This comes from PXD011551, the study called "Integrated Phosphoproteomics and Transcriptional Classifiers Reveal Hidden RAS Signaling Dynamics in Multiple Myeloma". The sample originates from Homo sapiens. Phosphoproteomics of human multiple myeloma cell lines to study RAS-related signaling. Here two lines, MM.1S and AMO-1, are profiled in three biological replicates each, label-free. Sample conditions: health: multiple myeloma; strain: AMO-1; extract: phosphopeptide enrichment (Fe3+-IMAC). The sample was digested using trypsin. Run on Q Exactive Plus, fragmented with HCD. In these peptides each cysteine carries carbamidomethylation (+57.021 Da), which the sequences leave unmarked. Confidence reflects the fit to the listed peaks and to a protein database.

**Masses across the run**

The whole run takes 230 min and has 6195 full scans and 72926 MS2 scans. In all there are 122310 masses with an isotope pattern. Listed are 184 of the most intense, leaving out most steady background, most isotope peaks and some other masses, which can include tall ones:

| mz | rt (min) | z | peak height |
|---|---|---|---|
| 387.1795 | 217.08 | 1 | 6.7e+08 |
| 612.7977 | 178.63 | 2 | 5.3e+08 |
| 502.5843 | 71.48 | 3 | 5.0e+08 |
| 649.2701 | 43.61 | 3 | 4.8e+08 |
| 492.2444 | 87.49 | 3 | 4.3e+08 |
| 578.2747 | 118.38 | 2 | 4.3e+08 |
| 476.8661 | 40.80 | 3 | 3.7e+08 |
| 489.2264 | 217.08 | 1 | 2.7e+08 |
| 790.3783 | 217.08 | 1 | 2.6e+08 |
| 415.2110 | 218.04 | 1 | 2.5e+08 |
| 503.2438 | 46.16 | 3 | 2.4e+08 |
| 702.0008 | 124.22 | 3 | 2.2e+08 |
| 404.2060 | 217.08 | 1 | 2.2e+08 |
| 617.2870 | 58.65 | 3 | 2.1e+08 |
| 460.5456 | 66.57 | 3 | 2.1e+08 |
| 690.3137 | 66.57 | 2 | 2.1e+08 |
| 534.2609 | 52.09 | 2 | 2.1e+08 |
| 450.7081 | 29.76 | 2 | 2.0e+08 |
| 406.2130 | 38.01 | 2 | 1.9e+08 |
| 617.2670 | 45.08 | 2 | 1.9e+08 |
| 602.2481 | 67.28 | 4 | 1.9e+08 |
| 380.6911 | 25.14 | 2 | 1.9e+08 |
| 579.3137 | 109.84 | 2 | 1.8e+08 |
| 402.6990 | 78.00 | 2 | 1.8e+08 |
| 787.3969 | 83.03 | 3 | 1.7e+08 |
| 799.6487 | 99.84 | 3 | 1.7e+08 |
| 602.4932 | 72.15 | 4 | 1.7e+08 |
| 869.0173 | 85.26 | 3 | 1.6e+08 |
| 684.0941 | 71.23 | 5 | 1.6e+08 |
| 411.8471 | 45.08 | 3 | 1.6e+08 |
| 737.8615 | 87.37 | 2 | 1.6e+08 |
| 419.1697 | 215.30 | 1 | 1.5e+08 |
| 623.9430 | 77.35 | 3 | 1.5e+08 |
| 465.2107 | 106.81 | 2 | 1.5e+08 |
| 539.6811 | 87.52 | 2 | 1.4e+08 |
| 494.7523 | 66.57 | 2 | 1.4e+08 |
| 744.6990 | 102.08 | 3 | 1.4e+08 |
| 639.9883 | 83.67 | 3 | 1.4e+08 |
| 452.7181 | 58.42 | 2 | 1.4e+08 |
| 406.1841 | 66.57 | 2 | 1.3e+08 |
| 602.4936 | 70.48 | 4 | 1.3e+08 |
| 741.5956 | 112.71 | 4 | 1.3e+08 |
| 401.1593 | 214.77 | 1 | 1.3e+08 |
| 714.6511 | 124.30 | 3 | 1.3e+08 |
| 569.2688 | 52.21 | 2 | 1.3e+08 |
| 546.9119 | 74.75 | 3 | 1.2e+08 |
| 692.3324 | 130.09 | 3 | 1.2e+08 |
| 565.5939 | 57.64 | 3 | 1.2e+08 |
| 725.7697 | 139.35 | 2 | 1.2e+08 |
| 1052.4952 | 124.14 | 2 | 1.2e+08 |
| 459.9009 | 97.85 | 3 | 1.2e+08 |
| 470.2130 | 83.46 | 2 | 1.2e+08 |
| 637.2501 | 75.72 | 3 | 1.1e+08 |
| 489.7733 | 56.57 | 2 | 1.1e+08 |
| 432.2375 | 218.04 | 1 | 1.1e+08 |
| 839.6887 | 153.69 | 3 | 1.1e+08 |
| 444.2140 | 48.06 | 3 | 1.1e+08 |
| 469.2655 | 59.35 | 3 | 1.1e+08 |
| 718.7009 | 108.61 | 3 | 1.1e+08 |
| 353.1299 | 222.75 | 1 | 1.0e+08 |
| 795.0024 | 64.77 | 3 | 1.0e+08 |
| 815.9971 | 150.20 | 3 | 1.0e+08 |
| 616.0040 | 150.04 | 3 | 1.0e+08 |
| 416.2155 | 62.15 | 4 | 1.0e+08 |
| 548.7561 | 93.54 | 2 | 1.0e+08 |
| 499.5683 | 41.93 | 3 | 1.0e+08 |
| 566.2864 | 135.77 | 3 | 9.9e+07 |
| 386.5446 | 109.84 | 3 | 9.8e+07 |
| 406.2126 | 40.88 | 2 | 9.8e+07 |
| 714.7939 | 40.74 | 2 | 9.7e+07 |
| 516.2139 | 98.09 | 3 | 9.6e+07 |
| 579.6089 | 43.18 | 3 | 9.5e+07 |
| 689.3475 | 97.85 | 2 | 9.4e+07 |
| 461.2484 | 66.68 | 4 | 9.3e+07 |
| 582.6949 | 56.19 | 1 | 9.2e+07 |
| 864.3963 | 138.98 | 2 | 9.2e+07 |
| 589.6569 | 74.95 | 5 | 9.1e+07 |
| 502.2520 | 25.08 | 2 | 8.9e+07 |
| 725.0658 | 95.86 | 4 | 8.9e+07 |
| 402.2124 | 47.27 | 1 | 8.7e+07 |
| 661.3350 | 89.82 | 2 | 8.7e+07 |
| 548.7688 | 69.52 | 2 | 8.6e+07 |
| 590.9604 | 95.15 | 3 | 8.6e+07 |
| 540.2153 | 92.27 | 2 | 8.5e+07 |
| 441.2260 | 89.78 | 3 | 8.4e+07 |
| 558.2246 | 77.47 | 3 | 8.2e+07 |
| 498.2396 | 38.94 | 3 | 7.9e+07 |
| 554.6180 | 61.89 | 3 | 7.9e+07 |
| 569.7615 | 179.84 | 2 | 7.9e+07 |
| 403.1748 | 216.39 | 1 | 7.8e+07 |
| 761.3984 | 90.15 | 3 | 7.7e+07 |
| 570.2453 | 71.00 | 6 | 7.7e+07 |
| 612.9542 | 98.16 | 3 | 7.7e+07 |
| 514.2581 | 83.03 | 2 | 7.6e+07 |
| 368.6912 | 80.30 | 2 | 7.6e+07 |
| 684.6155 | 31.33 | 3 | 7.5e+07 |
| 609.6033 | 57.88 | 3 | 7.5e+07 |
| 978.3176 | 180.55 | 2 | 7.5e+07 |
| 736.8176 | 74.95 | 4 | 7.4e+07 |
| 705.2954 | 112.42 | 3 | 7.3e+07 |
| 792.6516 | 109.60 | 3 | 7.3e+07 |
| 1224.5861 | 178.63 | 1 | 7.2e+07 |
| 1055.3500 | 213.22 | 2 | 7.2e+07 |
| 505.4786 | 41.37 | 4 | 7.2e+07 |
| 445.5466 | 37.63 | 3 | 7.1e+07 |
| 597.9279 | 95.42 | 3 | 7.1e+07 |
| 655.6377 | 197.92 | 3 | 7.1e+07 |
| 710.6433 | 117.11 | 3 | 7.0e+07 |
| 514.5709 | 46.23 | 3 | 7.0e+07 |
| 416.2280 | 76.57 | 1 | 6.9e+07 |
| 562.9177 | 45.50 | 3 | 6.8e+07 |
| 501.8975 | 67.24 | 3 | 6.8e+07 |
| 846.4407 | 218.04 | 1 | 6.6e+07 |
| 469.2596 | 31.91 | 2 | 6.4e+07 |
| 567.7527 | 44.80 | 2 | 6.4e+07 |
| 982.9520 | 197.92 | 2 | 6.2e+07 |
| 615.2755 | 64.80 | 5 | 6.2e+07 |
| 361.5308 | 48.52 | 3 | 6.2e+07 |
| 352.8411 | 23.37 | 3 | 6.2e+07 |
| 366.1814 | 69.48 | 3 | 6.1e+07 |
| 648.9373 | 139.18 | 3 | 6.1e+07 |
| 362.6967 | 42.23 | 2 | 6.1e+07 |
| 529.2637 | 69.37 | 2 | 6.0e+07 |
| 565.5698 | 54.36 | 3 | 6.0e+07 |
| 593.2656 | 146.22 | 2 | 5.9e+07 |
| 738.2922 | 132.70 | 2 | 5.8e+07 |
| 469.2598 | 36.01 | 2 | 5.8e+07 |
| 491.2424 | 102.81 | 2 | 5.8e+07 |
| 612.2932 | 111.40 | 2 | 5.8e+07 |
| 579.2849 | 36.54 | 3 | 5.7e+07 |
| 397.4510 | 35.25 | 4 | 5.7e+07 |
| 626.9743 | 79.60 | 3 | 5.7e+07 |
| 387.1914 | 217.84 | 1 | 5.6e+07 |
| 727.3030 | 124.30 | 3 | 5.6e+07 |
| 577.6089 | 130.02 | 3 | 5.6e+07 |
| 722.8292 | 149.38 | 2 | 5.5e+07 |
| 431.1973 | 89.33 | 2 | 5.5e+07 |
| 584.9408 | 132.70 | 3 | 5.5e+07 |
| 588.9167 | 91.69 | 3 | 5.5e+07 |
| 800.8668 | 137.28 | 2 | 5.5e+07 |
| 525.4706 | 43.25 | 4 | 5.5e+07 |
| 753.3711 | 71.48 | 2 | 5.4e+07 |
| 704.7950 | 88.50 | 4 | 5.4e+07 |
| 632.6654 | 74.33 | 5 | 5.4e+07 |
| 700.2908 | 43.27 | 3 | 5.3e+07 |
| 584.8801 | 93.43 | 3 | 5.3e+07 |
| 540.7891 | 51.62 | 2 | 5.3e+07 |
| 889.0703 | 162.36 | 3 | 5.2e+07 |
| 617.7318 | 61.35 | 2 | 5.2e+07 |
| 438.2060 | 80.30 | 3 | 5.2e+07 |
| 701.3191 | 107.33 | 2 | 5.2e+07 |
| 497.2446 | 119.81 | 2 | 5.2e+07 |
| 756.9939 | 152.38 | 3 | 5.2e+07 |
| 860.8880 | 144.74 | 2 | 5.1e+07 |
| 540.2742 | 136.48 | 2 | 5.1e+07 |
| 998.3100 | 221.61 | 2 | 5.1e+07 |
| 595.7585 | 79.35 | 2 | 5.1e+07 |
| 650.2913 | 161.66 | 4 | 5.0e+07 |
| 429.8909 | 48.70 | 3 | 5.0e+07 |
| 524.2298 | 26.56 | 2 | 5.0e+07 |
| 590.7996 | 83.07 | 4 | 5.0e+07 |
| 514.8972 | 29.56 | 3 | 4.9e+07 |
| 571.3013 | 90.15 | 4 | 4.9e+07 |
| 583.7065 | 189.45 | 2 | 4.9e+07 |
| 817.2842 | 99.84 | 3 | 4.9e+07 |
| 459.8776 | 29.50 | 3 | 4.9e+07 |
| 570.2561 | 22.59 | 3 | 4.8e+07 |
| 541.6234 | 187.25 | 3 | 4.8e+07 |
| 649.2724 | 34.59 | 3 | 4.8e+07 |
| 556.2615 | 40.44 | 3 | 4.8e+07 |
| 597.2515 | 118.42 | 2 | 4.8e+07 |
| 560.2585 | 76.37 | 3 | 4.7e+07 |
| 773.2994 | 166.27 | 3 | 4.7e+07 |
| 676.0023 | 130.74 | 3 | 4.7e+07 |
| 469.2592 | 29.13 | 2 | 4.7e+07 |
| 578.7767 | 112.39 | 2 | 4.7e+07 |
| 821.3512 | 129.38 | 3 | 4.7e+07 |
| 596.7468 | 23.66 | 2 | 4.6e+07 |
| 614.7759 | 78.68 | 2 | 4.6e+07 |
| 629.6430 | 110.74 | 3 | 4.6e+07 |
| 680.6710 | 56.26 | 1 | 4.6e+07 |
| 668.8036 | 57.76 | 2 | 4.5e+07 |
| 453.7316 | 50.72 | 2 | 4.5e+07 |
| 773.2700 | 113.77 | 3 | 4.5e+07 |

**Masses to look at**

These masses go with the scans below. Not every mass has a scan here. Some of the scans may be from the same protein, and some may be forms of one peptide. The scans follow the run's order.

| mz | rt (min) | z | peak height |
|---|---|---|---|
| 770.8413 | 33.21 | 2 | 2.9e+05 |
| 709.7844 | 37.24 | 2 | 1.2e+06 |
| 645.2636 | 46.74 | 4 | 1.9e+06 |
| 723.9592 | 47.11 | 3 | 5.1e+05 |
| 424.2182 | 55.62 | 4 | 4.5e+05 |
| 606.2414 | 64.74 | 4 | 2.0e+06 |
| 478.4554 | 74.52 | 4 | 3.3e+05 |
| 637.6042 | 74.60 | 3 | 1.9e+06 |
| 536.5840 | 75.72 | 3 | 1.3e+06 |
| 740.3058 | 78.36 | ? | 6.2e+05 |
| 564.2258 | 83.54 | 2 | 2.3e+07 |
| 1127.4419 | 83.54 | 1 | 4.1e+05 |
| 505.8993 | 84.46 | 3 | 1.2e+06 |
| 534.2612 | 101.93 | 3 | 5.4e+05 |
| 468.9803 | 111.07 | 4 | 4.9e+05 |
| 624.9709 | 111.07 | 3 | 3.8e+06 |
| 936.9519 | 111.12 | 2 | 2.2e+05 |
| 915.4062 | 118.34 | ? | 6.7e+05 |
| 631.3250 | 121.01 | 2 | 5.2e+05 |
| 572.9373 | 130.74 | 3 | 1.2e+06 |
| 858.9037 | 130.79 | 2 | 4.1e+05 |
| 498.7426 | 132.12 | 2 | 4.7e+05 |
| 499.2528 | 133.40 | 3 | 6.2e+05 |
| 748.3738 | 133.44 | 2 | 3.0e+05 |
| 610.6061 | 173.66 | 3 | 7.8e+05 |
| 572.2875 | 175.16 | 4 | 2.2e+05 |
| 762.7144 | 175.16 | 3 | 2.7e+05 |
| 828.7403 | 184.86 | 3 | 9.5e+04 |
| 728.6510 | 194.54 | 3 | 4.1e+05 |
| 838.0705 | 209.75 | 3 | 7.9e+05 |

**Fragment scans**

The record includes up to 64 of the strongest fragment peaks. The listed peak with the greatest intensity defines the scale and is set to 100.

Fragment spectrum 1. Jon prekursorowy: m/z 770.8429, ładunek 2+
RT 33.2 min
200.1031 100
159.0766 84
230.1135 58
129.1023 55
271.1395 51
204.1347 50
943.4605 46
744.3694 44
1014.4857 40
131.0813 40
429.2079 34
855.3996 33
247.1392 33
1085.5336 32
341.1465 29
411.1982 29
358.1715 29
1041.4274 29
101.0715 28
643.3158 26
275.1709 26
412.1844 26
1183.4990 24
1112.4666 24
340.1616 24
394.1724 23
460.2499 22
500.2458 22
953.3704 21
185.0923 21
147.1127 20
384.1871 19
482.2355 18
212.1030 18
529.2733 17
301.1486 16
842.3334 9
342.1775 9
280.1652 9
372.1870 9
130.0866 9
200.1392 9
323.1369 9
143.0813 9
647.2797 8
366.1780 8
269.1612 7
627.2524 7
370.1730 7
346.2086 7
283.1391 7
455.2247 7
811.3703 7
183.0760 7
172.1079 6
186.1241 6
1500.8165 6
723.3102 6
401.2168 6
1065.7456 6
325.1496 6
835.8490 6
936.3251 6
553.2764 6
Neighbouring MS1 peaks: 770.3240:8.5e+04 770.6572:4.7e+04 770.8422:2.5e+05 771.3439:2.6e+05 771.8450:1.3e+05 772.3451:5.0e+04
ID: SAAQAAAQTNS[+79.9663]NAAGK
Estimated confidence: 99%
Protein: SERPINE1 mRNA-binding protein 1 (SERBP1, Q8NC51)
Labelled peaks:
101.0715	immonium Q
129.1023	y1-H2O+
130.0866	y1-NH3+
131.0813	a2+
143.0813	int AA
147.1127	y1+
159.0766	b2+
172.1079	int AQ-CO
186.1241	y2-H2O+
200.1031	int AQ
204.1347	y2+
212.1030	b3-H2O+
230.1135	b3+
271.1395	int AAQ
275.1709	y3+
283.1391	int AQT-H2O
301.1486	int AQT
340.1616	b4-H2O+
341.1465	b4-NH3+
342.1775	int AAQA
346.2086	y4+
358.1715	b4+
372.1870	int AAQT
401.2168	a5+
411.1982	b5-H2O+
412.1844	b5-NH3+
429.2079	b5+
460.2499	y5+
482.2355	b6-H2O+
500.2458	b6+
529.2733	y6-H3PO4+
553.2764	b7-H2O+
627.2524	y6+
643.3158	y7-H3PO4+
647.2797	y13-H2O++
744.3694	y8-H3PO4+
842.3334	y8+
943.4605	y10-H3PO4+
953.3704	y9-NH3+
1014.4857	y11-H3PO4+
1041.4274	y10+
1085.5336	y12-H3PO4+
1112.4666	y11+
1183.4990	y12+

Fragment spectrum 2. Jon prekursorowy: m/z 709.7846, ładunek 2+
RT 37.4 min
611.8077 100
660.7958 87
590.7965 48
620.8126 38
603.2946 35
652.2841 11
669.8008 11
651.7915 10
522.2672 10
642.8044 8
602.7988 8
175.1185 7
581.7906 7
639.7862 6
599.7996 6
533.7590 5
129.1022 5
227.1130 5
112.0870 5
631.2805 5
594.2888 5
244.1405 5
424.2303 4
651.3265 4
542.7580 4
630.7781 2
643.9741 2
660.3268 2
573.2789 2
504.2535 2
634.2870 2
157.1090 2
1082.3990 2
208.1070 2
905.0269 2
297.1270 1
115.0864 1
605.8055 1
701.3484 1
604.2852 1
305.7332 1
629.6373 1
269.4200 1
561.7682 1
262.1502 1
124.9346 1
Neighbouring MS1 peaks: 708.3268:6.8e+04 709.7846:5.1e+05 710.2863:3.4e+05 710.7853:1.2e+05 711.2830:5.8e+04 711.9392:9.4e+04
ID: SRYS[+79.9663]RS[+79.9663]PYSR
Estimated confidence: 60%
Runners-up: SRY[+79.9663]SRS[+79.9663]PYSR, probability 20%; S[+79.9663]RYSRS[+79.9663]PYSR, probability 5%
These differ only in where the modification sits.
Protein: Serine/arginine-rich splicing factor 8 (SRSF8, Q9BRL6)
Labelled peaks for the leading candidate:
112.0870	immonium R-NH3
157.1090	y1-H2O+
175.1185	y1+
227.1130	b2-NH3+
244.1405	b2+
262.1502	y2+
504.2535	y4-H2O+
522.2672	y4+
660.7958	precursor-H3PO4++

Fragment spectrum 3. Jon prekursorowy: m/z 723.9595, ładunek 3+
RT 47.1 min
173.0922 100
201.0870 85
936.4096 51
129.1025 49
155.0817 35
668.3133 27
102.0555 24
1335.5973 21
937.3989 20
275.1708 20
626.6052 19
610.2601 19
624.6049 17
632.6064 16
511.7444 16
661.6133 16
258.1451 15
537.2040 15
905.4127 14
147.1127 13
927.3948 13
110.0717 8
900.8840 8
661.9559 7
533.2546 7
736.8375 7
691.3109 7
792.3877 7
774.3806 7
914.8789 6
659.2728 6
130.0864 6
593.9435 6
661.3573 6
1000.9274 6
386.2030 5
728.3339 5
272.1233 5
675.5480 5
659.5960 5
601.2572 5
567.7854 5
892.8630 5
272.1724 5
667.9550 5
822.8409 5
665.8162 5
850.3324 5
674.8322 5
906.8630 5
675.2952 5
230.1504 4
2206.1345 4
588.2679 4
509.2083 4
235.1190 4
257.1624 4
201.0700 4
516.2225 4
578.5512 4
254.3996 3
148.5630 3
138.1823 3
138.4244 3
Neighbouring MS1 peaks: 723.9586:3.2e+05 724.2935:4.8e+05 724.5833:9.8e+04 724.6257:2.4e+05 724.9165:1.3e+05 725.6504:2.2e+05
ID: AEASS[+79.9663]GDHPTDTEMKEEQK
Estimated confidence: 50%
Runners-up: AEAS[+79.9663]SGDHPTDTEMKEEQK, probability 50%
These differ only in where the modification sits.
Protein: Peptidyl-prolyl cis-trans isomerase FKBP4 (FKBP4, Q02790)
Labelled peaks for the leading candidate:
102.0555	immonium E
110.0717	immonium H
129.1025	y1-H2O+
130.0864	y1-NH3+
147.1127	y1+
173.0922	a2+
201.0870	b2+
235.1190	int HP
257.1624	y2-H2O+
258.1451	y2-NH3+
272.1233	b3+
275.1708	y2+
386.2030	y3-H2O+
511.7444	y8++
516.2225	y4-NH3+
533.2546	y4+
661.3573	y5+
668.3133	y11++
691.3109	precursor-H3PO4+++
728.3339	y12-NH3++
736.8375	y12++
774.3806	y6-H2O+
792.3877	y6+
900.8840	y16-H3PO4++
936.4096	y17-H3PO4++
1000.9274	y18-H3PO4++
1335.5973	y11+

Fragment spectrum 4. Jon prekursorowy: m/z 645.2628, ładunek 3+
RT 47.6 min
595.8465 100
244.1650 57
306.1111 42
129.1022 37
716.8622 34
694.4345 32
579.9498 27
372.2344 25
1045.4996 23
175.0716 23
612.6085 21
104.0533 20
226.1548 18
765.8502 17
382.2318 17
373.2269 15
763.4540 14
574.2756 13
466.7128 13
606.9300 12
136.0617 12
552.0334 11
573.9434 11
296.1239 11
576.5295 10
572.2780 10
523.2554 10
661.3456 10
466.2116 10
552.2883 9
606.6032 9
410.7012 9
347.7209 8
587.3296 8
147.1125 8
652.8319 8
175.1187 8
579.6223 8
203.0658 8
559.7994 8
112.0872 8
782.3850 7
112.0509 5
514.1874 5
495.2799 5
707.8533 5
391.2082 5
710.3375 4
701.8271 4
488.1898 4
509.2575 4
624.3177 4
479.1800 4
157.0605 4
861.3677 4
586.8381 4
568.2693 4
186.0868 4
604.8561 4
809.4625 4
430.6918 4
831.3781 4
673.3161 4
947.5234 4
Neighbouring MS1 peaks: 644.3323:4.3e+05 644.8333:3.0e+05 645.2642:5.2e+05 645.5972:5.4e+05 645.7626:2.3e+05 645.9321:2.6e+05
ID: SKRPPKS[+79.9663]PEEEGQMS[+79.9663]S
Estimated confidence: 70%
Runners-up: SKRPPKS[+79.9663]PEEEGQMSS[+79.9663], probability 25%
These differ only in where the modification sits.
Protein: Serine/arginine-rich splicing factor 8 (SRSF8, Q9BRL6)
Labelled peaks for the leading candidate:
104.0533	immonium M
112.0872	immonium R-NH3
175.0716	y2-H3PO4+
306.1111	y3-H3PO4+
347.7209	b6++
372.2344	b3+
382.2318	b7-H3PO4++
495.2799	b9-H3PO4++
559.7994	b10-H3PO4++
612.6085	precursor-H3PO4+++
624.3177	b11-H3PO4++
652.8319	b12-H3PO4++
673.3161	b11++
694.4345	b6+
701.8271	b12++
716.8622	b13-H3PO4++
763.4540	b7-H3PO4+
765.8502	b13++
782.3850	b14-H3PO4++
831.3781	b14++

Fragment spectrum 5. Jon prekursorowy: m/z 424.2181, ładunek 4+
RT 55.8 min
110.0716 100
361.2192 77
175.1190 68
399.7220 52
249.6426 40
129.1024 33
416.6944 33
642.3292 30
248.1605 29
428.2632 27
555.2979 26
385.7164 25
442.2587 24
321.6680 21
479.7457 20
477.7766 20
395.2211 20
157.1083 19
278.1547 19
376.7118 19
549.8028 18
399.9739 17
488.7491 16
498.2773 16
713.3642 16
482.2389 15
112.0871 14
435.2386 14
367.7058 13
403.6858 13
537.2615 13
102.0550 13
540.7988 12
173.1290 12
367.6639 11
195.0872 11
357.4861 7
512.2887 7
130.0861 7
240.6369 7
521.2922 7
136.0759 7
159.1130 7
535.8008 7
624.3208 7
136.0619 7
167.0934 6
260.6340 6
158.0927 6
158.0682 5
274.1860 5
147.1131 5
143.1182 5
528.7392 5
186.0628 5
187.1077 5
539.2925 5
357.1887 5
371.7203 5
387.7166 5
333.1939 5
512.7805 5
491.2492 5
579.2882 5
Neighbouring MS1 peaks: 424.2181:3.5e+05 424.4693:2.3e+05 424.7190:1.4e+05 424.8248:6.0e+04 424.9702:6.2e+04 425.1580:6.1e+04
ID: RRLS[+79.9663]STSLASGHSVR
Estimated confidence: 65%
Runners-up: RRLSSTS[+79.9663]LASGHSVR, probability 15%; RRLSS[+79.9663]TSLASGHSVR, probability 10%; RRLSST[+79.9663]SLASGHSVR, probability 10%
These differ only in where the modification sits.
Protein: Serine/threonine-protein kinase D2 (PRKD2, Q9BZL6)
Labelled peaks for the leading candidate:
110.0716	immonium H
112.0871	immonium R-NH3
157.1083	b2++
158.0927	y1-NH3+
159.1130	int SV-CO
167.0934	int GH-CO
175.1190	y1+
187.1077	int SV
195.0872	int GH
240.6369	y4-H2O++
248.1605	b4-H3PO4++
249.6426	y4++
274.1860	y2+
278.1547	y5++
321.6680	y6++
357.1887	y7++
361.2192	y3+
385.7164	b7-H3PO4++
399.7220	precursor-H3PO4++++
399.9739	precursor-H3PO4++++ 13C
442.2587	b8-H3PO4++
477.7766	b9-H3PO4++
482.2389	b8-H2O++
491.2492	b8++
498.2773	y4+
521.2922	b10-H3PO4++
549.8028	b11-H3PO4++
555.2979	y5+
624.3208	y6-H2O+
642.3292	y6+
713.3642	y7+

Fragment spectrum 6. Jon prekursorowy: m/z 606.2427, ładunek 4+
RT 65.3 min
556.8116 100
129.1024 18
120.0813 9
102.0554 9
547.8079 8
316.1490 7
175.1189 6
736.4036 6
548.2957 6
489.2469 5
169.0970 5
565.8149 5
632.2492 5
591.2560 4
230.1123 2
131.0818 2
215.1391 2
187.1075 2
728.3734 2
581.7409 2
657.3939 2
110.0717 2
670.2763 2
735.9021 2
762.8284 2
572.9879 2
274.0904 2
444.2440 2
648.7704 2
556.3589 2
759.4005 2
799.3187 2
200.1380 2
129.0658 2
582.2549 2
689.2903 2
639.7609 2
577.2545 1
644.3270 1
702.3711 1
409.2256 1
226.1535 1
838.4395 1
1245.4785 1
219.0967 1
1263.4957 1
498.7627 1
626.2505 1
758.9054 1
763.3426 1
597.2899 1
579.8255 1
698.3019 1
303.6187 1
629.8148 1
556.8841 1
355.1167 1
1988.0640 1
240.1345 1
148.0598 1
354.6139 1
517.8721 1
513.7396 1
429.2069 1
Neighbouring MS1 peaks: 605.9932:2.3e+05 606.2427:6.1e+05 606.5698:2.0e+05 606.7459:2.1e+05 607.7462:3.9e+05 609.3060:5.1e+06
ID: no confident match

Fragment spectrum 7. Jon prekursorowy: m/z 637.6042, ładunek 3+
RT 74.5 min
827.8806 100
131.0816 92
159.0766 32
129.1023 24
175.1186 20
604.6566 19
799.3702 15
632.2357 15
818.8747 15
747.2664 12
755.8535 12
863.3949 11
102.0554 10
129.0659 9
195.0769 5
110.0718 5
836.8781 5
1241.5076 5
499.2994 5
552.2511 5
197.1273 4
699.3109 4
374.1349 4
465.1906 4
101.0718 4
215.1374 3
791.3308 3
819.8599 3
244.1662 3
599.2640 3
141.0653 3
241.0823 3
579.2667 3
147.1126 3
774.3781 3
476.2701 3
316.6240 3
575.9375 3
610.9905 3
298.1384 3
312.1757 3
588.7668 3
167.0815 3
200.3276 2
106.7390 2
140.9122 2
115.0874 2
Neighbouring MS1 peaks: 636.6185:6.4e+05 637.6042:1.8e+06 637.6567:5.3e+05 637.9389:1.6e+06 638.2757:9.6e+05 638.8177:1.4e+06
ID: SAGSLRPSQS[+79.9663]LDCCHR
Estimated confidence: 85%
Runners-up: SAGSLRPS[+79.9663]QSLDCCHR, probability 15%
These differ only in where the modification sits.
Protein: DENN domain-containing protein 1C (DENND1C, Q8IV53)
Labelled peaks for the leading candidate:
101.0718	immonium Q
110.0718	immonium H
129.0659	int AG
131.0816	a2+
141.0653	b2-H2O+
159.0766	b2+
175.1186	y1+
312.1757	y2+
316.6240	y4++
374.1349	y5++
465.1906	y7-H3PO4++
632.2357	y4+
699.3109	y11-H3PO4++
747.2664	y5+
755.8535	y12-H3PO4++
799.3702	y13-H3PO4++
819.8599	b15-H3PO4++
827.8806	y14-H3PO4++
863.3949	y15-H3PO4++
1241.5076	y10-H3PO4+

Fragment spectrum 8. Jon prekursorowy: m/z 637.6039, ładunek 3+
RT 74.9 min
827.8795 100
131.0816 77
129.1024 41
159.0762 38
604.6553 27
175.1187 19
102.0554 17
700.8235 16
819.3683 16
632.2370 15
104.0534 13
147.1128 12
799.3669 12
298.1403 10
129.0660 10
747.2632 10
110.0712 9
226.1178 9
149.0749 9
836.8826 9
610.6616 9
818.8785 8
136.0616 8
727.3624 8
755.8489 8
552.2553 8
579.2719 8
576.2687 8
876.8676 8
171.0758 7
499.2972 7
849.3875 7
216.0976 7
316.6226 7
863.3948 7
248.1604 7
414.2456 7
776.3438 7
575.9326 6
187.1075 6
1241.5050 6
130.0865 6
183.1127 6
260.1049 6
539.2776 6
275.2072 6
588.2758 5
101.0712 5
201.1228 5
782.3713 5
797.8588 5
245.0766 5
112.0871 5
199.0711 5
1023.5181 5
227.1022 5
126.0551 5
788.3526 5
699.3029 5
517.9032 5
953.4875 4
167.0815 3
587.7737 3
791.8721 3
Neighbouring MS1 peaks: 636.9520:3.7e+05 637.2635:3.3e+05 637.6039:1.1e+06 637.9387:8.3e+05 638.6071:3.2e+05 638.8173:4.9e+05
The same precursor as scan 7 and at about the same time. Shared peaks include that scan's b2+, y1+, y4+, y4++ and y5+.
ID: SAGSLRPSQS[+79.9663]LDCCHR
Estimated confidence: 60%
Runners-up: SAGSLRPS[+79.9663]QSLDCCHR, probability 40%
These differ only in where the modification sits.
Protein: DENN domain-containing protein 1C (DENND1C, Q8IV53)
Labelled peaks for the leading candidate:
101.0712	immonium Q
110.0712	immonium H
112.0871	immonium R-NH3
129.0660	int AG
131.0816	a2+
159.0762	b2+
175.1187	y1+
183.1127	int SL-H2O
201.1228	int SL
216.0976	b3+
316.6226	y4++
414.2456	int GSLR
632.2370	y4+
747.2632	y5+
755.8489	y12-H3PO4++
799.3669	y13-H3PO4++
827.8795	y14-H3PO4++
863.3948	y15-H3PO4++
876.8676	y14++
1241.5050	y10-H3PO4+

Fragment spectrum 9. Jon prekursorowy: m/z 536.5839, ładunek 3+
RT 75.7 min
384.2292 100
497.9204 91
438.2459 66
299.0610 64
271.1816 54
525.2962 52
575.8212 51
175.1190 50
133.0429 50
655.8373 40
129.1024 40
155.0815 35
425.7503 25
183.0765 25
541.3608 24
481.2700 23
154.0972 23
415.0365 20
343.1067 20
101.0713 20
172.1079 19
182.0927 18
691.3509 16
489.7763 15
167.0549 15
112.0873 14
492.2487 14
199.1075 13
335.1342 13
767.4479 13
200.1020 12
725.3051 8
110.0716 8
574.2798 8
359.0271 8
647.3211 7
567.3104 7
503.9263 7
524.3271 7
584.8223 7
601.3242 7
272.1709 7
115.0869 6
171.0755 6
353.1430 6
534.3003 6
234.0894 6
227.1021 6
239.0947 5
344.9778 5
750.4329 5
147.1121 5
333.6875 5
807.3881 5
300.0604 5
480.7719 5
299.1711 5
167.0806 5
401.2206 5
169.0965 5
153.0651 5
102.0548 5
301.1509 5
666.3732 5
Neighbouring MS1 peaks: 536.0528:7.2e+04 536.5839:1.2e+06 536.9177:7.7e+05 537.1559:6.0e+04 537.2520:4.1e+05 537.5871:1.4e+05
ID: QACTAQT[+79.9663]PEPLRR
Estimated confidence: 99%
Protein: Ras GTPase-activating-like protein IQGAP3 (IQGAP3, Q86VI3)
Labelled peaks:
101.0713	a1+
102.0548	immonium E
112.0873	immonium R-NH3
133.0429	immonium C(cam)
172.1079	a2+
175.1190	y1+
182.0927	b2-H2O+
183.0765	b2-NH3+
199.1075	int PE-CO
200.1020	b2+
227.1021	int PE
271.1816	y4++
301.1509	int TAQ
343.1067	b3-NH3+
384.2292	y6++
425.7503	y7-H3PO4++
489.7763	y8-H3PO4++
503.9263	precursor-H3PO4+++
524.3271	y4-NH3+
525.2962	y9-H3PO4++
541.3608	y4+
574.2798	y9++
575.8212	y10-H3PO4++
655.8373	y11-H3PO4++
691.3509	y12-H3PO4++
750.4329	y6-NH3+
767.4479	y6+

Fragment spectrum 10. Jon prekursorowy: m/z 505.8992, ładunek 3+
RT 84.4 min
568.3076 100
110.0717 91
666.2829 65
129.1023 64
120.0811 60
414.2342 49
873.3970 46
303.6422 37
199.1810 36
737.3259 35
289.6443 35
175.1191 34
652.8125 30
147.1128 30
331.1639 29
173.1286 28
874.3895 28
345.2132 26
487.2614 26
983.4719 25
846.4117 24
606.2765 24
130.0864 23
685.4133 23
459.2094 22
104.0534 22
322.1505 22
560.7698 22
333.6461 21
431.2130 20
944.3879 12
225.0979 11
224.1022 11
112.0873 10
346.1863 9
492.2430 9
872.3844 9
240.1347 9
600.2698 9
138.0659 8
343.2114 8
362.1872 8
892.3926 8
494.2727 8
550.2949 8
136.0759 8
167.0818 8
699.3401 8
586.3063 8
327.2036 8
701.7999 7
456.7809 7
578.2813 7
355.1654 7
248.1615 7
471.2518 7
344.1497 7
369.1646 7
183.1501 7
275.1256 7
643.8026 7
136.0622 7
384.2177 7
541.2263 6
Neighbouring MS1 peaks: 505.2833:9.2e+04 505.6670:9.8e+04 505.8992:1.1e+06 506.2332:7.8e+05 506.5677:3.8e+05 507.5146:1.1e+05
ID: IPSHHFMPGS[+79.9663]PTK
Estimated confidence: 99%
Protein: E3 ubiquitin-protein ligase MSL2 (MSL2, Q9HCI7)
Labelled peaks:
104.0534	immonium M
110.0717	immonium H
120.0811	immonium F
129.1023	y1-H2O+
130.0864	y1-NH3+
147.1128	y1+
183.1501	a2+
225.0979	int SH
248.1615	y2+
275.1256	int HH
322.1505	int PSH
327.2036	y3-H2O+
333.6461	y6++
345.2132	y3+
414.2342	y4-H3PO4+
459.2094	int PSHH
471.2518	y5-H3PO4+
492.2430	y9-H3PO4++
541.2263	y9++
560.7698	y10-H3PO4++
568.3076	y6-H3PO4+
606.2765	int PSHHF
652.8125	y12-H3PO4++
666.2829	y6+
699.3401	y7-H3PO4+
701.7999	y12++
846.4117	y8-H3PO4+
944.3879	y8+
983.4719	y9-H3PO4+

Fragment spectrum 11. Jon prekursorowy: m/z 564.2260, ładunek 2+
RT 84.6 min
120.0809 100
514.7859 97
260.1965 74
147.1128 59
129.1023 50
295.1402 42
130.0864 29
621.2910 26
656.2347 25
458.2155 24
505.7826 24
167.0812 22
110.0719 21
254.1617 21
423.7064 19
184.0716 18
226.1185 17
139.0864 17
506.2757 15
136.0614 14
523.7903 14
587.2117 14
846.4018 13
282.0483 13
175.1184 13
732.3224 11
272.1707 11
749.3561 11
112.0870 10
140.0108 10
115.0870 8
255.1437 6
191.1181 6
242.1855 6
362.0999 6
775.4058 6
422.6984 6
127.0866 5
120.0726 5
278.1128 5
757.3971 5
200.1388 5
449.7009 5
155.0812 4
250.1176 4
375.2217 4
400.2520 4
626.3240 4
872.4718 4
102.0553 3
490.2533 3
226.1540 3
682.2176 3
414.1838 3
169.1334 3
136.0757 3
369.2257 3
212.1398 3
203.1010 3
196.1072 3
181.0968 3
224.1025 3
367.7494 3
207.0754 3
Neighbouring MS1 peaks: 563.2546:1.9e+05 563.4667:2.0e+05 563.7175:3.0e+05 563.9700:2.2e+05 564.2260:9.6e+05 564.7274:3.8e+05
ID: GGS[+79.9663]PQMDDIK
Estimated confidence: 99%
Protein: Translation initiation factor eIF2B subunit epsilon (EIF2B5, Q13144)
Labelled peaks:
129.1023	y1-H2O+
130.0864	y1-NH3+
147.1128	y1+
184.0716	b3-H3PO4+
242.1855	y2-H2O+
260.1965	y2+
282.0483	b3+
362.0999	int MDD
375.2217	y3+
423.7064	y7++
458.2155	y8-H3PO4++
490.2533	y4+
587.2117	int PQMDD
621.2910	y5+
732.3224	y6-NH3+
749.3561	y6+
846.4018	y7+

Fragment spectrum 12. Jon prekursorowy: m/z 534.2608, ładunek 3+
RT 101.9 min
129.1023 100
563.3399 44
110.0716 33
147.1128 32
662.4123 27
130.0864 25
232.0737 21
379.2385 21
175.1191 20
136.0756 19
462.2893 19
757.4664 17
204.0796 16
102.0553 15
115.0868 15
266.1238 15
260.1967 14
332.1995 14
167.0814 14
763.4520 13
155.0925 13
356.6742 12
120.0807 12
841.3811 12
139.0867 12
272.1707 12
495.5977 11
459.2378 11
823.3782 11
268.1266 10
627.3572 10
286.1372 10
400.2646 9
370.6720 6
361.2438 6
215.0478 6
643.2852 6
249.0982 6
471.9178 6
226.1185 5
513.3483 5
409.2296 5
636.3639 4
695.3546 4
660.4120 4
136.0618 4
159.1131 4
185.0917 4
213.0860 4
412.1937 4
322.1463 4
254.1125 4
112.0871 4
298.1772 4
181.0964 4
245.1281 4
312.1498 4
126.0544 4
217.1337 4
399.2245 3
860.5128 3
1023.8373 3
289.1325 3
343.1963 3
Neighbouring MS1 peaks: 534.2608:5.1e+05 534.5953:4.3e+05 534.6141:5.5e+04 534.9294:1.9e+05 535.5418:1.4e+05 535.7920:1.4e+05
ID: ACKVDS[+79.9663]PTVTTTLK
Estimated confidence: 99%
Protein: Isoform J of Kinesin light chain 1 (KLC1, Q07866-4) (or a close relative)
Labelled peaks:
129.1023	y1-H2O+
130.0864	y1-NH3+
147.1128	y1+
204.0796	a2+
232.0737	b2+
260.1967	y2+
298.1772	int PTV
322.1463	b6-H3PO4++
343.1963	int KVD
361.2438	y3+
370.6720	b7-H3PO4++
399.2245	int PTVT
459.2378	b4+
462.2893	y4+
563.3399	y5+
636.3639	y12-H3PO4++
643.2852	b6-H3PO4+
662.4123	y6+
763.4520	y7+
841.3811	b8-H3PO4+
860.5128	y8+

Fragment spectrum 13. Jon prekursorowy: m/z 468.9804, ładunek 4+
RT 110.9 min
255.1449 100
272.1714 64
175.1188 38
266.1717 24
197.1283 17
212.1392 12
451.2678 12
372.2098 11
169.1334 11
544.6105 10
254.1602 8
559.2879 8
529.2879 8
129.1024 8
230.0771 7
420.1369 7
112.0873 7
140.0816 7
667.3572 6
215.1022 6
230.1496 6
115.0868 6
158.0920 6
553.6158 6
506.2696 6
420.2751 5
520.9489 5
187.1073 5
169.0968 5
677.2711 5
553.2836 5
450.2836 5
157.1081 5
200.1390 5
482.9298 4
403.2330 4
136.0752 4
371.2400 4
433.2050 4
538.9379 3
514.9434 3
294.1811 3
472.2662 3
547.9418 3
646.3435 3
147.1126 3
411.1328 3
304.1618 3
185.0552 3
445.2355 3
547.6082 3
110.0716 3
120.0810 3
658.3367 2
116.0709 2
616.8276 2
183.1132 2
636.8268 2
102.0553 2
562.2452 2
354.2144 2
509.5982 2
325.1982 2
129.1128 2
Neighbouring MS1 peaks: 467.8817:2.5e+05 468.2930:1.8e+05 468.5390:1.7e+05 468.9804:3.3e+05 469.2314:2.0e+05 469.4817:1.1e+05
ID: VDNLTYRTS[+79.9663]PDSLRR
Estimated confidence: 75%
Runners-up: VDNLTYRT[+79.9663]SPDSLRR, probability 10%
These differ only in where the modification sits.
Protein: Serine/arginine-rich splicing factor 8 (SRSF8, Q9BRL6)
Labelled peaks for the leading candidate:
112.0873	immonium R-NH3
129.1128	immonium R
136.0752	immonium Y
157.1081	y1-H2O+
158.0920	y1-NH3+
175.1188	y1+
187.1073	a2+
215.1022	b2+
266.1717	y4++
372.2098	y6++
616.8276	y10-H3PO4++
667.3572	y11-H3PO4++

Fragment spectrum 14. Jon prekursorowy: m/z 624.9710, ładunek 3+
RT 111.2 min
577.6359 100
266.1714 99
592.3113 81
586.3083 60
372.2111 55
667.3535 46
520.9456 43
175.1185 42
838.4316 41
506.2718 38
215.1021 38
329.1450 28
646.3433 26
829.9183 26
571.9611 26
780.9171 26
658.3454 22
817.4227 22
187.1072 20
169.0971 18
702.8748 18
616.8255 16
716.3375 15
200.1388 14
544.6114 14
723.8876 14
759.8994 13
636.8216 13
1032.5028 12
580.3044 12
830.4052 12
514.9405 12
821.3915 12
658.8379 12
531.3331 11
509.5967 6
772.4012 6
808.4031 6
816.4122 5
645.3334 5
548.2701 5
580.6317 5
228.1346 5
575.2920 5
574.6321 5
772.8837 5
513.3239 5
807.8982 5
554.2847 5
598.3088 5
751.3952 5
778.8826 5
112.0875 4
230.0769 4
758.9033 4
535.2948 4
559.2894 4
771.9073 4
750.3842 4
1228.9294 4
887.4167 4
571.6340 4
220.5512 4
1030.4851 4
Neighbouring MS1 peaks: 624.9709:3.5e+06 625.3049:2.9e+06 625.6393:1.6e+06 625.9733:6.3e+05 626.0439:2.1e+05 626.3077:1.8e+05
ID: VDNLTYRTS[+79.9663]PDSLRR
Estimated confidence: 85%
Runners-up: VDNLTYRT[+79.9663]SPDSLRR, probability 10%
These differ only in where the modification sits.
Protein: Serine/arginine-rich splicing factor 8 (SRSF8, Q9BRL6)
Labelled peaks for the leading candidate:
112.0875	immonium R-NH3
175.1185	y1+
187.1072	a2+
200.1388	int NL-CO
215.1021	b2+
228.1346	int NL
230.0769	int DN
266.1714	y4++
329.1450	b3+
372.2111	y6++
513.3239	y4-H2O+
531.3331	y4+
535.2948	y9-H3PO4++
592.3113	precursor-H3PO4+++
616.8255	y10-H3PO4++
667.3535	y11-H3PO4++
716.3375	y11++
723.8876	y12-H3PO4++
772.8837	y12++
780.9171	y13-H3PO4++
821.3915	y13-NH3++
838.4316	y14-H3PO4++
887.4167	y14++
1032.5028	b9-H3PO4+

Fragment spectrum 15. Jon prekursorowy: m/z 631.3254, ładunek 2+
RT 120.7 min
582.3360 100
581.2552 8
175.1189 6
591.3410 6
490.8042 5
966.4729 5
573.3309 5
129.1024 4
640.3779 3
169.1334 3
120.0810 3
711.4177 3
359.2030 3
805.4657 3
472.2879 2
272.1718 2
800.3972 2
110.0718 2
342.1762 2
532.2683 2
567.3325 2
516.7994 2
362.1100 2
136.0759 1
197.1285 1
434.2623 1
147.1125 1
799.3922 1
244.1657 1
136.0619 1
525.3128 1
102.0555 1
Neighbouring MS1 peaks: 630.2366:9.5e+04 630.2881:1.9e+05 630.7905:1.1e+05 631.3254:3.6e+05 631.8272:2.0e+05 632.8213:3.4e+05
ID: GGS[+79.9663]LRAPALPSR
Estimated confidence: 99%
Protein: DENN domain-containing protein 1C (DENND1C, Q8IV53)
Labelled peaks:
175.1189	y1+
342.1762	y3-NH3+
359.2030	y3+
434.2623	y8++
472.2879	y4+
490.8042	y9++
525.3128	y5-H2O+
582.3360	precursor-H3PO4++
640.3779	y6+
711.4177	y7+
805.4657	b9-H3PO4+

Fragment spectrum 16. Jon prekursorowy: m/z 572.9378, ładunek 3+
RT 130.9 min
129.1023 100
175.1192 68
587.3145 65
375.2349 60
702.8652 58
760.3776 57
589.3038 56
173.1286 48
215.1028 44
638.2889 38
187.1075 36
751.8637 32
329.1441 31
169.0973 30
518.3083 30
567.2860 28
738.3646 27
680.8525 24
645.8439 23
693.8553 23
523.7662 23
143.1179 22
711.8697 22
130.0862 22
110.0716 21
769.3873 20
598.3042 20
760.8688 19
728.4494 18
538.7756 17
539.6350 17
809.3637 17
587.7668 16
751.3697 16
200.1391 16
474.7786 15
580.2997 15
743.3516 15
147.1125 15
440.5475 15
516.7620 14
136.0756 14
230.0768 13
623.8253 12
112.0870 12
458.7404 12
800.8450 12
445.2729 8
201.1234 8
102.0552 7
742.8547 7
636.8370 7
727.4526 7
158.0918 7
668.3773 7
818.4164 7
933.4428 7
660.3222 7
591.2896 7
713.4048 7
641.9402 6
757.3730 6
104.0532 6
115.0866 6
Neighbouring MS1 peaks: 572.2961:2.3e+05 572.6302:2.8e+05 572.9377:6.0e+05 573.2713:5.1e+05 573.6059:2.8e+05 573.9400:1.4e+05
Against scan 14, this peptide measures about 156.10 Da lighter. The peaks in common include that scan's b2+, b3+ and y1+. Moved by the same mass, divided by the ion's charge: that scan's y4+ to 375.2349 (y3+ here), y11++ to 638.2889 (y10++ here), y14++ to 809.3637 (y13++ here).
ID: VDNLTYRTS[+79.9663]PDSLR
Estimated confidence: 85%
Runners-up: VDNLTYRT[+79.9663]SPDSLR, probability 10%
These differ only in where the modification sits.
Protein: Serine/arginine-rich splicing factor 8 (SRSF8, Q9BRL6)
Labelled peaks for the leading candidate:
112.0870	immonium R-NH3
136.0756	immonium Y
158.0918	y1-NH3+
173.1286	int SL-CO
175.1192	y1+
187.1075	a2+
201.1234	int SL
215.1028	b2+
230.0768	int DN
329.1441	b3+
375.2349	y3+
516.7620	b9-H3PO4++
538.7756	y9-H3PO4++
587.3145	y5+
587.7668	y9++
589.3038	y10-H3PO4++
638.2889	y10++
645.8439	y11-H3PO4++
702.8652	y12-H3PO4++
742.8547	y12-H2O++
760.3776	y13-H3PO4++
809.3637	y13++

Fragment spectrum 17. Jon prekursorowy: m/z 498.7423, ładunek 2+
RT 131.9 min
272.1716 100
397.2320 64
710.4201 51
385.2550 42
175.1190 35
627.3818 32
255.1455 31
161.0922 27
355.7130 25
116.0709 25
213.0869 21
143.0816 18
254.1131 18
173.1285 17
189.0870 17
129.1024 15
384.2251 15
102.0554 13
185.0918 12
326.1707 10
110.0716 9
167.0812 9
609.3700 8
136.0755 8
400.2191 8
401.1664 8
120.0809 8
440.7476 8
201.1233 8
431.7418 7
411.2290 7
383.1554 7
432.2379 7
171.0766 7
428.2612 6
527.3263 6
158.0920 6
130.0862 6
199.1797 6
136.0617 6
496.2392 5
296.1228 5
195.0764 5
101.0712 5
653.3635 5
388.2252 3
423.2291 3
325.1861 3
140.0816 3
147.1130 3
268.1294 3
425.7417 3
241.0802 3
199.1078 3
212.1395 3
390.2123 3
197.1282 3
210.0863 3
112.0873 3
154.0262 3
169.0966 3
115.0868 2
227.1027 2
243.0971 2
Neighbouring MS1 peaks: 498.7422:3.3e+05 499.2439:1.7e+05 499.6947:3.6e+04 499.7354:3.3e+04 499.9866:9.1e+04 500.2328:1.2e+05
ID: STT[+79.9663]ELLPR
Estimated confidence: 99%
Protein: Serine/threonine-protein kinase D2 (PRKD2, Q9BZL6)
Labelled peaks:
102.0554	immonium E
112.0873	immonium R-NH3
158.0920	y1-NH3+
161.0922	a2+
171.0766	b2-H2O+
175.1190	y1+
189.0870	b2+
255.1455	y2-NH3+
272.1716	y2+
355.7130	y6-H3PO4++
385.2550	y3+
401.1664	b4-H3PO4+
609.3700	y5-H2O+
627.3818	y5+
710.4201	y6-H3PO4+

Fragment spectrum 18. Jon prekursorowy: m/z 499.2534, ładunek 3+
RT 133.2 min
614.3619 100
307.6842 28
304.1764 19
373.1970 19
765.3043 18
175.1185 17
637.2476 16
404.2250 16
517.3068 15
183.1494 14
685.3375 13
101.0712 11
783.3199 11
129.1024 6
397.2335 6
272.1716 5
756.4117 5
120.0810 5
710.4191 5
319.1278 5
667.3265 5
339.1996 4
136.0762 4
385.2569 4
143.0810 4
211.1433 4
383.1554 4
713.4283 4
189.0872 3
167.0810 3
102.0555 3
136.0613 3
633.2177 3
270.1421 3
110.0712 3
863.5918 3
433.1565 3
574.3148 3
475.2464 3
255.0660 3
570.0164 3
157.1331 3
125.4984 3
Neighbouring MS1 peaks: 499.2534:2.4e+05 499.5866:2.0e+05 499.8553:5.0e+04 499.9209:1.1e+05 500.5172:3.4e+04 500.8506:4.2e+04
ID: RFS[+79.9663]PSQVPIQTR
Estimated confidence: 98%
Protein: Calmodulin-regulated spectrin-associated protein 2 (CAMSAP2, Q08AD1)
Labelled peaks:
101.0712	immonium Q
120.0810	immonium F
175.1185	y1+
183.1494	int PI-CO
211.1433	int PI
304.1764	b2+
307.6842	y5++
319.1278	b5-H2O++
339.1996	int PIQ
373.1970	b3-H3PO4+
383.1554	b6-H2O++
404.2250	y3+
517.3068	y4+
614.3619	y5+
637.2476	b5-H2O+
685.3375	b6-H3PO4+
713.4283	y6+
765.3043	b6-H2O+
783.3199	b6+

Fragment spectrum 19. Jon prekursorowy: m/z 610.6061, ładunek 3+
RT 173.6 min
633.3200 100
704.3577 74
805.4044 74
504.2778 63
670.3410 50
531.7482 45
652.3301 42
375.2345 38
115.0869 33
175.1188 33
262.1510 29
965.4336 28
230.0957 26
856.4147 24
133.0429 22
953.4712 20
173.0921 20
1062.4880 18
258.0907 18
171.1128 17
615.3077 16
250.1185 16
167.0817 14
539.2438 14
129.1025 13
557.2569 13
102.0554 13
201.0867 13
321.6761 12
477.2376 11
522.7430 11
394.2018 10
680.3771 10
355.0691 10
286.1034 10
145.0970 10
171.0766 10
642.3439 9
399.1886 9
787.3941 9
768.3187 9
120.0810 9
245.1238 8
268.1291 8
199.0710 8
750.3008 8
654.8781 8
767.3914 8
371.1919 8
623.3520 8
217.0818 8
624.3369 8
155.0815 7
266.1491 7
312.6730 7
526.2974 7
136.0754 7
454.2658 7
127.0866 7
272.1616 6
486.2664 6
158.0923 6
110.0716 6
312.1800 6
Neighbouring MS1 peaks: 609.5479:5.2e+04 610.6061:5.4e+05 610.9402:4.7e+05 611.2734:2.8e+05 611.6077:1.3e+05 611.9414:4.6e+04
ID: LGTS[+79.9663]ESLPCTAEELSR
Estimated confidence: 60%
Runners-up: LGTSES[+79.9663]LPCTAEELSR, probability 30%
These differ only in where the modification sits.
Protein: Serine/threonine-protein kinase D2 (PRKD2, Q9BZL6)
Labelled peaks for the leading candidate:
102.0554	immonium E
133.0429	immonium C(cam)
145.0970	int TA-CO
155.0815	int TA-H2O
158.0923	y1-NH3+
171.1128	b2+
173.0921	int TA
175.1188	y1+
199.0710	int ES-H2O
201.0867	int AE
217.0818	int ES
230.0957	int PC-CO
245.1238	y2-NH3+
258.0907	int PC
262.1510	y2+
272.1616	b3+
375.2345	y3+
394.2018	y7-H2O++
486.2664	y4-H2O+
504.2778	y4+
522.7430	y9-H2O++
531.7482	y9++
557.2569	b6-H3PO4+
615.3077	y5-H2O+
633.3200	y5+
670.3410	b7-H3PO4+
704.3577	y6+
750.3008	b7-H2O+
767.3914	b8-H3PO4+
768.3187	b7+
787.3941	y7-H2O+
805.4044	y7+
965.4336	y8+
1062.4880	y9+

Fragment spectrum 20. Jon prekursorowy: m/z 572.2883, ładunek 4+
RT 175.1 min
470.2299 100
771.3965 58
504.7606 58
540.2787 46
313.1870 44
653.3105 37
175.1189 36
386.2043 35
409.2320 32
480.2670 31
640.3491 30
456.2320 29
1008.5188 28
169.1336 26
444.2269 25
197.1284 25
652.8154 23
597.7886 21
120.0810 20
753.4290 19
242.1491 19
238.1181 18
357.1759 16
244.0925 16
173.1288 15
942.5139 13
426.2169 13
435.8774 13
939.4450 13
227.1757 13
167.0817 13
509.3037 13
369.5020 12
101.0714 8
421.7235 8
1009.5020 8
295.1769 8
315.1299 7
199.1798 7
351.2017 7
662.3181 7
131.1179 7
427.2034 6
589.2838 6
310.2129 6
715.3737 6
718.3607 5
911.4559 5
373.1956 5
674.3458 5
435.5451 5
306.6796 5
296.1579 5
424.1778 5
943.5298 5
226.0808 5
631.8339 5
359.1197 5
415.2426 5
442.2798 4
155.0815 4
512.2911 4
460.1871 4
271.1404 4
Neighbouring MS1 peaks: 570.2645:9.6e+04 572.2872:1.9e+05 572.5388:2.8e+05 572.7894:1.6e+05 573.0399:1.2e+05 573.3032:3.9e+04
ID: QALMPVILQDAPS[+79.9663]APGHAPHR
Estimated confidence: 98%
Protein: Serine/threonine-protein kinase D2 (PRKD2, Q9BZL6)
Labelled peaks:
101.0714	a1+
155.0815	int PG
169.1336	int PV-CO
175.1189	y1+
197.1284	int PV
199.1798	int IL-CO
227.1757	int IL
242.1491	int LQ
244.0925	int QD
295.1769	b3-H2O+
296.1579	b3-NH3+
310.2129	int PVI
313.1870	b3+
315.1299	int QDA
357.1759	int LQD
369.5020	y10+++
386.2043	y7++
409.2320	y3+
421.7235	y8++
426.2169	b4-H2O+
427.2034	b4-NH3+
444.2269	b4+
456.2320	y9-H3PO4++
480.2670	y4+
504.7606	y10-H3PO4++
540.2787	y11-H3PO4++
597.7886	y12-H3PO4++
640.3491	b6+
674.3458	y6+
718.3607	y14-H3PO4++
753.4290	b7+
771.3965	y7+
911.4559	y9-H3PO4+
939.4450	b18++
1008.5188	y10-H3PO4+

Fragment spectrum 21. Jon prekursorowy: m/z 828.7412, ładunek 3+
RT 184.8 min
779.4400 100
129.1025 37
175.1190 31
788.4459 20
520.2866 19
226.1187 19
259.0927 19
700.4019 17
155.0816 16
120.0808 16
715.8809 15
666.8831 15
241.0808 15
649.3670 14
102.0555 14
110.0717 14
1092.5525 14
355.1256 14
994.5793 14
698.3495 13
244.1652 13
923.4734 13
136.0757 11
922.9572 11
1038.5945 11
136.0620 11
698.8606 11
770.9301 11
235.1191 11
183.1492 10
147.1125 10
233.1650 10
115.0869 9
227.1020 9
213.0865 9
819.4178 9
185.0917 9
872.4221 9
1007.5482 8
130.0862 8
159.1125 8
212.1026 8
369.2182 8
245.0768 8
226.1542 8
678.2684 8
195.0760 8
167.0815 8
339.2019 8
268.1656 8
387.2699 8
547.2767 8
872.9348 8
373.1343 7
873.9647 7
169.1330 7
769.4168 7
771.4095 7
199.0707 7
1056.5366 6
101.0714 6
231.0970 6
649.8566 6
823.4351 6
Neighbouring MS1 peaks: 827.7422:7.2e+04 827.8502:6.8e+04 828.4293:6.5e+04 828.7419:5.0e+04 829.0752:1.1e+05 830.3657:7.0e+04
ID: EENPGLTSPEPQLPKS[+79.9663]PTDLVR
Estimated confidence: 90%
Protein: Zinc finger and SCAN domain-containing protein 5A (ZSCAN5A, Q9BUG6)
Labelled peaks:
101.0714	immonium Q
102.0555	a1+
175.1190	y1+
231.0970	a2+
241.0808	b2-H2O+
259.0927	b2+
268.1656	int PGL
339.2019	int PQL
355.1256	b3-H2O+
373.1343	b3+
387.2699	y3+
666.8831	y12-H3PO4++
700.4019	y6+
715.8809	y12++
769.4168	y7-H3PO4+
823.4351	y15-H3PO4++
872.4221	y15++
873.9647	y16-H3PO4++
922.9572	y16++
994.5793	y9-H3PO4+
1007.5482	y19-H3PO4++
1056.5366	y19++
1092.5525	y9+

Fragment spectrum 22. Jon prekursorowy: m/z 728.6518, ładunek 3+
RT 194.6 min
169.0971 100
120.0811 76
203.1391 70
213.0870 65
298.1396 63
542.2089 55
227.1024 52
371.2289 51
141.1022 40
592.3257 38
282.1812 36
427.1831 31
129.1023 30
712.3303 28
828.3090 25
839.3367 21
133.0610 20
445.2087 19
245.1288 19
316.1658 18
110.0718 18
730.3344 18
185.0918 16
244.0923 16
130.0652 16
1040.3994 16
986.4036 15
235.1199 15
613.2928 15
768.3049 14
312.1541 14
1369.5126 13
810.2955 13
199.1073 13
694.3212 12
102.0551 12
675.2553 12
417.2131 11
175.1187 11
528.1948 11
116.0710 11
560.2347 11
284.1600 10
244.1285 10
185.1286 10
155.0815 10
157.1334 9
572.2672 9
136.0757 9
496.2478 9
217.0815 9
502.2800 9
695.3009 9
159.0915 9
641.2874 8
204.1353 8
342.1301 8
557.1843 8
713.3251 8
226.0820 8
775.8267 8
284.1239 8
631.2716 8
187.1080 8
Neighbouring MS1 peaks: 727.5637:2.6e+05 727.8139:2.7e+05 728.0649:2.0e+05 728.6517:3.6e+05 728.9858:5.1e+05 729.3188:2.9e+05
ID: TDKSS[+79.9663]ASAPDVDDPEAFPALA
Estimated confidence: 35%
Runners-up: TDKS[+79.9663]SASAPDVDDPEAFPALA, probability 35%; TDKSSAS[+79.9663]APDVDDPEAFPALA, probability 15%
These differ only in where the modification sits.
Protein: SERPINE1 mRNA-binding protein 1 (SERBP1, Q8NC51)
Labelled peaks for the leading candidate:
102.0551	immonium E
120.0811	immonium F
185.1286	y2-H2O+
203.1391	y2+
217.0815	b2+
282.1812	int PAL
284.1239	int APD
298.1396	int PEA
312.1541	int PDV
316.1658	int AFP
342.1301	int DPE
371.2289	y4+
427.1831	int PDVD
445.2087	int PEAF
542.2089	int PDVDD
572.2672	b6-H3PO4+
730.3344	b8-H3PO4+
810.2955	b8-H2O+
828.3090	b8+
1040.3994	b10+
1369.5126	b13+

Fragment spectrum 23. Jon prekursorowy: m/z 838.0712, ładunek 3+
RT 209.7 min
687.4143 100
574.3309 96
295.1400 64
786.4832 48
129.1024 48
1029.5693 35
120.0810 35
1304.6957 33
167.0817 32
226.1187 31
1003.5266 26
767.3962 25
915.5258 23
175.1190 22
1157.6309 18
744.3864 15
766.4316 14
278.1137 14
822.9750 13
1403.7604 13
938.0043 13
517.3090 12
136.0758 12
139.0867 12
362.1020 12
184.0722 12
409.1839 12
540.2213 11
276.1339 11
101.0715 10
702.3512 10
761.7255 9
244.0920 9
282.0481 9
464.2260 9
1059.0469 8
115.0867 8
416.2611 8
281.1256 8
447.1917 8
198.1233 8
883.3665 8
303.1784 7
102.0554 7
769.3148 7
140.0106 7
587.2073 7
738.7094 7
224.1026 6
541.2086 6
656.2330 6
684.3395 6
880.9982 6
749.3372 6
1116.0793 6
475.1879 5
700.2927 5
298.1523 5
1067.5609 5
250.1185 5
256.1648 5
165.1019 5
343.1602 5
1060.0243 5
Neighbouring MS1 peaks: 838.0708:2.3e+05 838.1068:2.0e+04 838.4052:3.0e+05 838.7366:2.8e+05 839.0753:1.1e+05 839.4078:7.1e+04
ID: GGS[+79.9663]PQMDDIKVFQNEVLGTLQR
Estimated confidence: 99%
Protein: Translation initiation factor eIF2B subunit epsilon (EIF2B5, Q13144)
Labelled peaks:
101.0715	immonium Q
102.0554	immonium E
120.0810	immonium F
175.1190	y1+
184.0722	b3-H3PO4+
198.1233	int PQ-CO
226.1187	int PQ
244.0920	int NE
276.1339	int FQ
281.1256	b4-H3PO4+
282.0481	b3+
303.1784	y2+
343.1602	int NEV
362.1020	int MDD
409.1839	b5-H3PO4+
416.2611	y3+
475.1879	int MDDI
517.3090	y4+
540.2213	b6-H3PO4+
574.3309	y5+
687.4143	y6+
700.2927	int PQMDDI
744.3864	y19+++
766.4316	y13++
786.4832	y7+
822.9750	y14++
883.3665	b9-H3PO4+
915.5258	y8+
938.0043	y16++
1003.5266	y17++
1029.5693	y9+
1059.0469	y18-NH3++
1067.5609	y18++
1116.0793	y19++
1157.6309	y10+
1304.6957	y11+
1403.7604	y12+

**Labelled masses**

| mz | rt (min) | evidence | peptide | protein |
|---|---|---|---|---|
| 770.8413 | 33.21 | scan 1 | SAAQAAAQTNS[+79.9663]NAAGK | SERBP1 |
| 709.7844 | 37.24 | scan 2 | SRYS[+79.9663]RS[+79.9663]PYSR (site uncertain) | SRSF8 |
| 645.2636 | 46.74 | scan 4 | SKRPPKS[+79.9663]PEEEGQMS[+79.9663]S (site uncertain) | SRSF8 |
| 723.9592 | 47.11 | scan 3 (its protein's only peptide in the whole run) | AEASS[+79.9663]GDHPTDTEMKEEQK (site uncertain) | FKBP4 (rests on one peptide) |
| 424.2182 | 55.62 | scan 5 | RRLS[+79.9663]STSLASGHSVR (site uncertain) | PRKD2 |
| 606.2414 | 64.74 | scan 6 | unknown | - |
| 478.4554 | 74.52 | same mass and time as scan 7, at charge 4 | SAGSLRPSQS[+79.9663]LDCCHR (site uncertain) | DENND1C |
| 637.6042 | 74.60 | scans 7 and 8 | SAGSLRPSQS[+79.9663]LDCCHR (site uncertain) | DENND1C |
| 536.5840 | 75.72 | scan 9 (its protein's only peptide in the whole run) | QACTAQT[+79.9663]PEPLRR | IQGAP3 (rests on one peptide) |
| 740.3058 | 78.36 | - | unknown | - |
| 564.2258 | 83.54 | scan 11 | GGS[+79.9663]PQMDDIK | EIF2B5 |
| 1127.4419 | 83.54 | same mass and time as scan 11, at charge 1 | GGS[+79.9663]PQMDDIK | EIF2B5 |
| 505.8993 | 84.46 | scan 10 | IPSHHFMPGS[+79.9663]PTK | MSL2 |
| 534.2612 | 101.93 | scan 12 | ACKVDS[+79.9663]PTVTTTLK | KLC1 (or a close relative) |
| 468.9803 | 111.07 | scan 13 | VDNLTYRTS[+79.9663]PDSLRR (site uncertain) | SRSF8 |
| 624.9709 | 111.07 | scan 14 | VDNLTYRTS[+79.9663]PDSLRR (site uncertain) | SRSF8 |
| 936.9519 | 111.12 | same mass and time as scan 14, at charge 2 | VDNLTYRTS[+79.9663]PDSLRR (site uncertain) | SRSF8 |
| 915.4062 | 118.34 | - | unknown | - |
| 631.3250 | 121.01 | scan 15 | GGS[+79.9663]LRAPALPSR | DENND1C |
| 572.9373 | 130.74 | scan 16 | VDNLTYRTS[+79.9663]PDSLR (site uncertain) | SRSF8 |
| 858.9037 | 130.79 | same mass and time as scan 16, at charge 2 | VDNLTYRTS[+79.9663]PDSLR (site uncertain) | SRSF8 |
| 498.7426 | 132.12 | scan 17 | STT[+79.9663]ELLPR | PRKD2 |
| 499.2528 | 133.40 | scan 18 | RFS[+79.9663]PSQVPIQTR | CAMSAP2 |
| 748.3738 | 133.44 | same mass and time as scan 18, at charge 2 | RFS[+79.9663]PSQVPIQTR | CAMSAP2 |
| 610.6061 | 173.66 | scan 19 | LGTS[+79.9663]ESLPCTAEELSR (site uncertain) | PRKD2 |
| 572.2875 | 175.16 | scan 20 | QALMPVILQDAPS[+79.9663]APGHAPHR | PRKD2 |
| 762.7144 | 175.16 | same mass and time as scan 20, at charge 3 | QALMPVILQDAPS[+79.9663]APGHAPHR | PRKD2 |
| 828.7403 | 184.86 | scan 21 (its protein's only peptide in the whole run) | EENPGLTSPEPQLPKS[+79.9663]PTDLVR | ZSCAN5A (rests on one peptide) |
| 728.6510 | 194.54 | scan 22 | TDKSS[+79.9663]ASAPDVDDPEAFPALA (site uncertain) | SERBP1 |
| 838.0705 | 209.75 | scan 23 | GGS[+79.9663]PQMDDIKVFQNEVLGTLQR | EIF2B5 |

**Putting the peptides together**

- Scans 1 and 22: 2 peptides of SERPINE1 mRNA-binding protein 1 (SERBP1, Q8NC51). These scans cover residues 53-68 and 388-408 of its 408 residues.
- Scans 2, 4, 13, 14 and 16: 4 peptides of Serine/arginine-rich splicing factor 8 (SRSF8, Q9BRL6). These scans cover residues 18-32, 153-162 and 267-282 of its 282 residues.
- Scans 5, 17, 19 and 20: 4 peptides of Serine/threonine-protein kinase D2 (PRKD2, Q9BZL6). These scans cover residues 194-232 and 506-526 of its 878 residues.
- Scans 7, 8 and 15: 2 peptides of DENN domain-containing protein 1C (DENND1C, Q8IV53). These scans cover residues 478-489 and 573-588 of its 801 residues.
- Scans 11 and 23: 2 peptides of Translation initiation factor eIF2B subunit epsilon (EIF2B5, Q13144). These scans cover residues 542-563 of its 721 residues.